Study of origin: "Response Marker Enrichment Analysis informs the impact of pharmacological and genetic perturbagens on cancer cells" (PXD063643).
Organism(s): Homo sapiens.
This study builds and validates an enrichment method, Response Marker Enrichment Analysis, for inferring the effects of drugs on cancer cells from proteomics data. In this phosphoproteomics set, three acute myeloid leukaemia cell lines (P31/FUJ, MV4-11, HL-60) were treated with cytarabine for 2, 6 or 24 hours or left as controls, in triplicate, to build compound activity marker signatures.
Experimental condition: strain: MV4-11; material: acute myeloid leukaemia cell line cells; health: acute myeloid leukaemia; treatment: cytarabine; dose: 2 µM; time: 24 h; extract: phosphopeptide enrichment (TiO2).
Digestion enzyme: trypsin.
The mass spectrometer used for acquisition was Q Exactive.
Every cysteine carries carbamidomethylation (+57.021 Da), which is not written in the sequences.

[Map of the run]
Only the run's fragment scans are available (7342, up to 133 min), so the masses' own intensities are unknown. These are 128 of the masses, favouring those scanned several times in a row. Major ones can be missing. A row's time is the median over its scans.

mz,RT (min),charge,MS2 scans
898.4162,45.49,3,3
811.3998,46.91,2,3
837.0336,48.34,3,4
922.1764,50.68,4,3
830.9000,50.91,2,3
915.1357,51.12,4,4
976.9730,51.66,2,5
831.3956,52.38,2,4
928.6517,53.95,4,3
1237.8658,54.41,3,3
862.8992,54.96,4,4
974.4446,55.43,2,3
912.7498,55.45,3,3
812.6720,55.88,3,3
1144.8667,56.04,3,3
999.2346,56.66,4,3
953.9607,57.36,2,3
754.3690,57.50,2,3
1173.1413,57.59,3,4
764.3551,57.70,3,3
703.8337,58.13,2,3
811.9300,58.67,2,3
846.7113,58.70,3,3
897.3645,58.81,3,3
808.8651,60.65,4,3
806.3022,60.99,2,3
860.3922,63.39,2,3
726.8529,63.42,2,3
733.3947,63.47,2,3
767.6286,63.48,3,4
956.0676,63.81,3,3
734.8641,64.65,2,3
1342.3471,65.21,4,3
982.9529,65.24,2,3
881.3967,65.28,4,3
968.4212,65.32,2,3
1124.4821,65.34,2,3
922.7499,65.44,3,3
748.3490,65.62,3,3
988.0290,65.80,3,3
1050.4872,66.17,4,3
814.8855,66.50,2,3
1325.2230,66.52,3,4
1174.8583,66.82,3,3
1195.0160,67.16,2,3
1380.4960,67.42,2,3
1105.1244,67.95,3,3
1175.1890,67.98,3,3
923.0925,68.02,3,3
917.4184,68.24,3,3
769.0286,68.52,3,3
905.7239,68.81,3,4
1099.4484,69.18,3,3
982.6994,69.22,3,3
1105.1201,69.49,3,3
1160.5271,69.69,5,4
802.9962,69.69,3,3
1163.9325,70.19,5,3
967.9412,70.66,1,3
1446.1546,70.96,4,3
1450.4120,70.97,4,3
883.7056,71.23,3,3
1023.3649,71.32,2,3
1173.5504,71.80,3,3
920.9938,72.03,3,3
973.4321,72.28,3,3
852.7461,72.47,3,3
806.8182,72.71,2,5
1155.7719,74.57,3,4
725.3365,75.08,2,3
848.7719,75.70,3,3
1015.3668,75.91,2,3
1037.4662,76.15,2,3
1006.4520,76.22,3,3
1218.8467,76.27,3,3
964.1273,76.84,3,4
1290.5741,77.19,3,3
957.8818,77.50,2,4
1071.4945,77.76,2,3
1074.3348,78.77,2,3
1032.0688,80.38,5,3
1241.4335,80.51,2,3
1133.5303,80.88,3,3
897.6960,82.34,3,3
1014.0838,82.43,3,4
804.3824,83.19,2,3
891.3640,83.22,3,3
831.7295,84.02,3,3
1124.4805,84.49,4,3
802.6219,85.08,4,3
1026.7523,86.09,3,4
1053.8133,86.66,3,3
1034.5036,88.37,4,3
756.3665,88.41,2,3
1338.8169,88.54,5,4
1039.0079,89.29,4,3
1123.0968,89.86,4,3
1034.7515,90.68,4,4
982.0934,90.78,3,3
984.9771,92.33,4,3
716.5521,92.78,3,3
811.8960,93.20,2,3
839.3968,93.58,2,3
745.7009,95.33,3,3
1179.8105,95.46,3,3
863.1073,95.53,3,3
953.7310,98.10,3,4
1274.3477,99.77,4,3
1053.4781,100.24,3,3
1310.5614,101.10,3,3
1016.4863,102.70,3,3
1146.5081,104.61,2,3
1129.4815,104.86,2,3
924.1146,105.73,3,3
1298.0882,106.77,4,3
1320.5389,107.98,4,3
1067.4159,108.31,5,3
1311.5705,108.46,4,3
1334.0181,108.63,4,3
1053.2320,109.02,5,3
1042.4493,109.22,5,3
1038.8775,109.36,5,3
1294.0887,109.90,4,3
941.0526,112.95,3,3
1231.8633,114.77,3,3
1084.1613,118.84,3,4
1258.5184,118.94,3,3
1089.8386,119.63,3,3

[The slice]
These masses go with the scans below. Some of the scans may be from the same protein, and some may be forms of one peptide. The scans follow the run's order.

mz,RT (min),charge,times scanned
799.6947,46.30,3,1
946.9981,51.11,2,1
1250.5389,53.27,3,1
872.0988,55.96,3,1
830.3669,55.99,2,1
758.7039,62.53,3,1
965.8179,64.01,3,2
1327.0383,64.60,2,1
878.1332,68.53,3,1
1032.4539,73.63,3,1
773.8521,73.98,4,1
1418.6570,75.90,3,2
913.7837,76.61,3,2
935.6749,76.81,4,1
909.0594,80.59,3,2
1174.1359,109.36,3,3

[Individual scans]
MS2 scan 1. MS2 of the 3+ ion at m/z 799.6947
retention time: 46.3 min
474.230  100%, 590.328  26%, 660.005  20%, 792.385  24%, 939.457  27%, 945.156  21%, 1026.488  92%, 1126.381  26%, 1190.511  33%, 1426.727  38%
Matched peaks: y5 590.33 | y7 +SD 792.39 | y8 +F 939.46 | y9 +S 1026.49 | b12-H2O 1190.51
Possible peptides:
1. RLS[+79.9663]PPSSSAASSYSFSDLNSTR	very low
2. RLSPPSSS[+79.9663]AASSYSFSDLNSTR	very low
3. RLSPPS[+79.9663]SSAASSYSFSDLNSTR	very low
4. RLSPPSS[+79.9663]SAASSYSFSDLNSTR	very low
Too few site-determining ions to place the modification firmly.
Source protein: Emerin (EMD, P50402), if the peptide is right

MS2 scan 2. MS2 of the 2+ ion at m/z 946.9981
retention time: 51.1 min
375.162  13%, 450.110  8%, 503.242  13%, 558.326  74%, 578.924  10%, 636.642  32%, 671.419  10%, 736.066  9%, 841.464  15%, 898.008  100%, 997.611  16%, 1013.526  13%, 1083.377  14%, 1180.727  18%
Matched peaks: y5 558.33 | y6 +L 671.42 | y9 +PTK 997.61 | y15-H3PO4++ 841.46 | p-H3PO4++ 898.01
Possible peptides:
1. IPNYQLS[+79.9663]PTKLPSINK	fairly high
Source protein: Nibrin (NBN, O60934)

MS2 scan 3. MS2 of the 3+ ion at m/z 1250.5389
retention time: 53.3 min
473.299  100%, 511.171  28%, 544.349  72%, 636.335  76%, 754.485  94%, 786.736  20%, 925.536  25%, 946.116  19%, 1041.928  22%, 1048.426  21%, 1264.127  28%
Matched peaks: y4 473.30 | y5 +A 544.35 | y7 +PI 754.49 | y9 +GN 925.54
Possible peptides:
1. YM[+15.9949]AENPTAGVVQEEEEDNLEYDS[+79.9663]DGNPIAPTKK	very low
2. YM[+15.9949]AENPT[+79.9663]AGVVQEEEEDNLEYDSDGNPIAPTKK	very low
3. YM[+15.9949]AENPTAGVVQEEEEDNLEY[+79.9663]DSDGNPIAPTKK	very low
4. Y[+79.9663]M[+15.9949]AENPTAGVVQEEEEDNLEYDSDGNPIAPTKK	very low
Too few site-determining ions to place the modification firmly.
Source protein: ATP-dependent RNA helicase DDX42 (DDX42, Q86XP3), if the peptide is right

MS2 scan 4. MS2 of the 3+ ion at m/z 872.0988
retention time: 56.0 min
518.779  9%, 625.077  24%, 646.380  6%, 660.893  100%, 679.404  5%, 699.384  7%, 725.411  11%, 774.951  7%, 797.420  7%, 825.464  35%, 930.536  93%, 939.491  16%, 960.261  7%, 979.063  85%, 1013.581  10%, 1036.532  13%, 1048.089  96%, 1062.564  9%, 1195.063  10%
Matched peaks: y12++ 660.89 | y13++ +E 725.41 | y14++ +V 774.95 | y15++ +T 825.46 | y17++ +PL 930.54 | y18++ +P 979.06 | y19++ +S[+79.9663] 1062.56 | y19-H3PO4++ 1013.58
Possible peptides:
1. SGGECS[+79.9663]PPLTVEPPVRPLSATLNR	fairly high
Source protein: Transport and Golgi organization protein 1 homolog (MIA3, Q5JRA6)

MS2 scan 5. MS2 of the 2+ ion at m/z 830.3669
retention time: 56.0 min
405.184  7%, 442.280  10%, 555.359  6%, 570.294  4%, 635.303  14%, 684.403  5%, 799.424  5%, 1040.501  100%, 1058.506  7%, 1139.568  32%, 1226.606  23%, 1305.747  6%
Matched peaks: y4 442.28 | y5 +L 555.36 | y6 +E 684.40 | y7 +D 799.42 | y10-H3PO4 1040.50 | y11-H3PO4 1139.57 | y11-H3PO4++ 570.29 | y12-H3PO4 1226.61 | b4-H2O 405.18
Possible peptides:
1. TSFSVGS[+79.9663]DDELGPIR	high
Source protein: Rho GTPase-activating protein 35 (ARHGAP35, Q9NRY4)

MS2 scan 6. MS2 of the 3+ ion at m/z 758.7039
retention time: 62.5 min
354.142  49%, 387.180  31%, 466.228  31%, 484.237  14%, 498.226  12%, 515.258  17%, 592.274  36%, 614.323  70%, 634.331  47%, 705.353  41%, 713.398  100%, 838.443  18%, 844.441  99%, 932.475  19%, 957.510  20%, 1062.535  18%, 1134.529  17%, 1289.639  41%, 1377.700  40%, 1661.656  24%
Matched peaks: y4 515.26 | y5 +V 614.32 | y6 +V 713.40 | y7 +M 844.44 | y8 +L 957.51 | y4-NH3 498.23 | b3-NH3 354.14
Possible peptides:
1. QQNLPTVTS[+79.9663]PGNLMVVQPDR	medium
2. QQNLPTVT[+79.9663]SPGNLMVVQPDR	very low
3. QQNLPT[+79.9663]VTSPGNLMVVQPDR	very low
Too few site-determining ions to place the modification firmly.
Source protein: Phosphoinositide 3-kinase adapter protein 1 (PIK3AP1, Q6ZUJ8)

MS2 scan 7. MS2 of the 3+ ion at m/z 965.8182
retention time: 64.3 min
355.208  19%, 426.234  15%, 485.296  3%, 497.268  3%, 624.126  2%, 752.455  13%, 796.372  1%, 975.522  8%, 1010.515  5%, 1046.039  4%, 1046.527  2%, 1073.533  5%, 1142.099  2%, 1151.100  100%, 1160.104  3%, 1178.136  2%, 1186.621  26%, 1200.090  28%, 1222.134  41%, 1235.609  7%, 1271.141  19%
Matched peaks: y4 485.30 | y7 +PGL 752.46 | y10 +PGS[+79.9663] 1073.53 | y25++ 1200.09 | y26++ +A 1235.61 | y27++ +A 1271.14 | b5 426.23 | b6 +A 497.27 | y22-H3PO4++ 1010.52 | y23-H3PO4++ 1046.04 | y25-H3PO4++ 1151.10 | y26-H3PO4++ 1186.62 | y27-H3PO4++ 1222.13
Possible peptides:
1. [+42.0106]-AAAVAAPLAAGGEEAAATTSVPGS[+79.9663]PGLPGRR	fairly high
Source protein: Leucine-rich repeat and calponin homology domain-containing protein 4 (LRCH4, O75427)

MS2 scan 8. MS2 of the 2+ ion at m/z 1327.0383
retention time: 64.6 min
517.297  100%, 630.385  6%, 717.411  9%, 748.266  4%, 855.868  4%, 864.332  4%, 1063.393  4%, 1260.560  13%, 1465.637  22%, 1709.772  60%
Matched peaks: y5 517.30 | y6 +L 630.39 | y7 +S 717.41 | y12-H3PO4 1260.56
Possible peptides:
1. VEEESTGDPFGFDS[+79.9663]DDESLPVSSK	low
2. VEEES[+79.9663]TGDPFGFDSDDESLPVSSK	very low
Too few site-determining ions to place the modification firmly.
Source protein: Wings apart-like protein homolog (WAPL, Q7Z5K2), if the peptide is right

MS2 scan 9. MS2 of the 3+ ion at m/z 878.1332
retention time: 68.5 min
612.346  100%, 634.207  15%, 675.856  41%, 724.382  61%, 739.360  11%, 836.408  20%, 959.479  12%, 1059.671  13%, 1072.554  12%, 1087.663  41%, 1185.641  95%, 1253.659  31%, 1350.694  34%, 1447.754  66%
Matched peaks: y6 612.35 | y13 1253.66 | y14 +P 1350.69 | y14++ 675.86 | y15 +P 1447.75 | y15++ 724.38 | b8 959.48 | b9 +L 1072.55 | b10 +L 1185.64 | b10-H3PO4 1087.66
Possible peptides:
1. SRQPS[+79.9663]PLLLLPPPAGLTSDPGPSVR	medium
2. S[+79.9663]RQPSPLLLLPPPAGLTSDPGPSVR	very low
Too few site-determining ions to place the modification firmly.
Source protein: Protein capicua homolog (CIC, Q96RK0)

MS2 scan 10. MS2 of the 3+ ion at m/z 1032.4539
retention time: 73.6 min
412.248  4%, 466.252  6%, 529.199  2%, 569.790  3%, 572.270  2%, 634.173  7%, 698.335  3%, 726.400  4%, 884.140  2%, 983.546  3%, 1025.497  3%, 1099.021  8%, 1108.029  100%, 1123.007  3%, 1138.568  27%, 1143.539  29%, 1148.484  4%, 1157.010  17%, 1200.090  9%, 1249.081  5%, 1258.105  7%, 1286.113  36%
Matched peaks: y4 466.25 | y6 +LF 726.40 | y10 1138.57 | y10++ 569.79 | y12++ +PC 698.34 | y19-H2O++ 1148.48 | y20-H3PO4++ 1157.01 | y22-H3PO4++ 1249.08
Possible peptides:
1. GSALGDLAPS[+79.9663]RPPSFS[+79.9663]PCPAEDLFPGHR	very low
2. GSALGDLAPSRPPS[+79.9663]FS[+79.9663]PCPAEDLFPGHR	very low
3. GSALGDLAPS[+79.9663]RPPS[+79.9663]FSPCPAEDLFPGHR	very low
Too few site-determining ions to place the modification firmly.
Source protein: Leucine-rich repeat and calponin homology domain-containing protein 4 (LRCH4, O75427), if the peptide is right

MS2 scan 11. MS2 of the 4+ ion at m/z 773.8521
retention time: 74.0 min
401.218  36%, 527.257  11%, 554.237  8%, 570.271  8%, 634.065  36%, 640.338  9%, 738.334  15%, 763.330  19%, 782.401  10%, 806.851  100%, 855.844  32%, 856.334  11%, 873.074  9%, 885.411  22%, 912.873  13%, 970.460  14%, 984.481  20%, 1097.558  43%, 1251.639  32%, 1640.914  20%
Matched peaks: y3 +PER 401.22 | y15++ 855.84 | b7 738.33 | b8 +F 885.41 | b9 +V 984.48 | b10 +L 1097.56 | y5-H3PO4 527.26 | y6-H3PO4 640.34 | y9-H3PO4 970.46 | y14-H3PO4++ 763.33 | y15-H3PO4++ 806.85 | b12-H2O 1251.64
Possible peptides:
1. DSLLDGHFVLATLSDTDSHSQDLGS[+79.9663]PER	fairly high
Source protein: Cell cycle checkpoint control protein RAD9A (RAD9A, Q99638)

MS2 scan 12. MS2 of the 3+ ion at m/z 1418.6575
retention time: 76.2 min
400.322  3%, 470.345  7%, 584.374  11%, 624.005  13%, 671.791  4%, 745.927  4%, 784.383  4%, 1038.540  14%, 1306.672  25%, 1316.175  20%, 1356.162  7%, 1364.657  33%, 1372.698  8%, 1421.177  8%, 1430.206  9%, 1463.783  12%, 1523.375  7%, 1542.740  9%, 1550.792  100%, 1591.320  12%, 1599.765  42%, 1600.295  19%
Matched peaks: none made
Possible peptides: no confident match

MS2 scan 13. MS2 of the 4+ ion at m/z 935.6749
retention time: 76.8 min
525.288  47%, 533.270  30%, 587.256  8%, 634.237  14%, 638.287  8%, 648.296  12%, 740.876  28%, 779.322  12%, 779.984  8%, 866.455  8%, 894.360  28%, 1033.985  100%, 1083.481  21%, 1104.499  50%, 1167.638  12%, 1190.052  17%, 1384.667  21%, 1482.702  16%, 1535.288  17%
Matched peaks: y4 533.27 | y5 +D 648.30 | y6 +M 779.32 | y7 +D 894.36 | y9 +PI 1104.50 | y10-H3PO4++ 587.26 | b10-H2O++ 525.29
Possible peptides:
1. LAALKDEPQTVPDVPSFGES[+79.9663]PPLS[+79.9663]PIDMDTQER	very low
2. LAALKDEPQT[+79.9663]VPDVPSFGESPPLS[+79.9663]PIDMDTQER	very low
3. LAALKDEPQTVPDVPS[+79.9663]FGESPPLS[+79.9663]PIDMDTQER	very low
4. LAALKDEPQT[+79.9663]VPDVPSFGES[+79.9663]PPLSPIDMDTQER	very low
Too few site-determining ions to place the modification firmly.
Source protein: Transcription factor JunD (JUND, P17535), if the peptide is right

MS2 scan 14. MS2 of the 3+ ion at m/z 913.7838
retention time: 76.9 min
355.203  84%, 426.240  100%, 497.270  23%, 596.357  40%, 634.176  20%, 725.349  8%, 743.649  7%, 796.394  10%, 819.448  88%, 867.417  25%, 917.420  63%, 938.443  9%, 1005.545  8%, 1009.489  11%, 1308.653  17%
Relative to scan 7, this peptide measures about 156.10 Da lighter. Shared peaks include that scan's b5 and b6. Moved by the same mass: scan 7's y7 to 596.36 (y6 here), y10 to 917.42 (y9 here).
Matched peaks: y6 596.36 | y9 +PGS[+79.9663] 917.42 | b4 355.20 | b5 +A 426.24 | b6 +A 497.27 | y9-H3PO4 819.45 | y11-H3PO4 1005.55
Possible peptides:
1. [+42.0106]-AAAVAAPLAAGGEEAAATTSVPGS[+79.9663]PGLPGR	low
Source protein: Leucine-rich repeat and calponin homology domain-containing protein 4 (LRCH4, O75427), if the peptide is right

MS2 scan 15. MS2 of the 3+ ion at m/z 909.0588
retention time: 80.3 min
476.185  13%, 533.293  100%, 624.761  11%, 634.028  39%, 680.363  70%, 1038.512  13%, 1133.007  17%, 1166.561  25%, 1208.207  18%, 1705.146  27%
Matched peaks: y5 533.29 | y6 +F 680.36 | y10 1166.56 | b4-H3PO4 476.19
Possible peptides:
1. NYS[+79.9663]EVIEVDESDVEEDIFPTTSK	very low
2. NYSEVIEVDES[+79.9663]DVEEDIFPTTSK	very low
3. NY[+79.9663]SEVIEVDESDVEEDIFPTTSK	very low
Too few site-determining ions to place the modification firmly.
Source protein: Double-strand break repair protein MRE11 (MRE11, P49959), if the peptide is right

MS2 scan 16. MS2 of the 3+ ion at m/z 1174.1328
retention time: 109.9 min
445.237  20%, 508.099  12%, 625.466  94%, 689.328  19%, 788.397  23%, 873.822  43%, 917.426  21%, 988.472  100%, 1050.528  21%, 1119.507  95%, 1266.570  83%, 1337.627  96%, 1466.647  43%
Matched peaks: y6 689.33 | y7 +V 788.40 | y8 +E 917.43 | y9 +A 988.47 | y10 +M 1119.51 | y11 +F 1266.57 | y12 +A 1337.63 | y13 +E 1466.65 | b15-H3PO4++ 873.82
Possible peptides:
1. [-17.0265]-QQFHS[+79.9663]KPVDS[+79.9663]DSDDDPLEAFMAEVEDQAAR	very low
2. [-17.0265]-QQFHS[+79.9663]KPVDSDS[+79.9663]DDDPLEAFMAEVEDQAAR	very low
3. [-17.0265]-QQFHSKPVDS[+79.9663]DS[+79.9663]DDDPLEAFMAEVEDQAAR	very low
Too few site-determining ions to place the modification firmly.
Source protein: ATP-dependent RNA helicase DDX42 (DDX42, Q86XP3)

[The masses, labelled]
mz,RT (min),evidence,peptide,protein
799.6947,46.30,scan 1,RLS[+79.9663]PPSSSAASSYSFSDLNSTR (only a guess),"EMD, if the peptide is right"
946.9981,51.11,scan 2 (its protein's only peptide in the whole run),IPNYQLS[+79.9663]PTKLPSINK,NBN (rests on one peptide)
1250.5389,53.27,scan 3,YM[+15.9949]AENPTAGVVQEEEEDNLEYDS[+79.9663]DGNPIAPTKK (only a guess),"DDX42, if the peptide is right"
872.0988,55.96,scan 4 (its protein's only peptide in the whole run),SGGECS[+79.9663]PPLTVEPPVRPLSATLNR,MIA3 (rests on one peptide)
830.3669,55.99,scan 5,TSFSVGS[+79.9663]DDELGPIR,ARHGAP35
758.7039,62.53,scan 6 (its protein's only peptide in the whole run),QQNLPTVTS[+79.9663]PGNLMVVQPDR (site uncertain),PIK3AP1 (rests on one peptide)
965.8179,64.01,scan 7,[+42.0106]-AAAVAAPLAAGGEEAAATTSVPGS[+79.9663]PGLPGRR,LRCH4
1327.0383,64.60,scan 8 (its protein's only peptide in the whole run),VEEESTGDPFGFDS[+79.9663]DDESLPVSSK (only a guess),"WAPL, if the peptide is right (rests on one peptide)"
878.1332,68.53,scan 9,SRQPS[+79.9663]PLLLLPPPAGLTSDPGPSVR (site uncertain),CIC
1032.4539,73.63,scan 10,GSALGDLAPS[+79.9663]RPPSFS[+79.9663]PCPAEDLFPGHR (only a guess),"LRCH4, if the peptide is right"
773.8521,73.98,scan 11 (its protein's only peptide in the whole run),DSLLDGHFVLATLSDTDSHSQDLGS[+79.9663]PER,RAD9A (rests on one peptide)
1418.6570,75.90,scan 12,unassigned,-
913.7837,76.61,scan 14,[+42.0106]-AAAVAAPLAAGGEEAAATTSVPGS[+79.9663]PGLPGR (uncertain),"LRCH4, if the peptide is right"
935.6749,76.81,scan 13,LAALKDEPQTVPDVPSFGES[+79.9663]PPLS[+79.9663]PIDMDTQER (only a guess),"JUND, if the peptide is right"
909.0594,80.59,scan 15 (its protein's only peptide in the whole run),NYS[+79.9663]EVIEVDESDVEEDIFPTTSK (only a guess),"MRE11, if the peptide is right (rests on one peptide)"
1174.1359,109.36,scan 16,[-17.0265]-QQFHS[+79.9663]KPVDS[+79.9663]DSDDDPLEAFMAEVEDQAAR (site uncertain),DDX42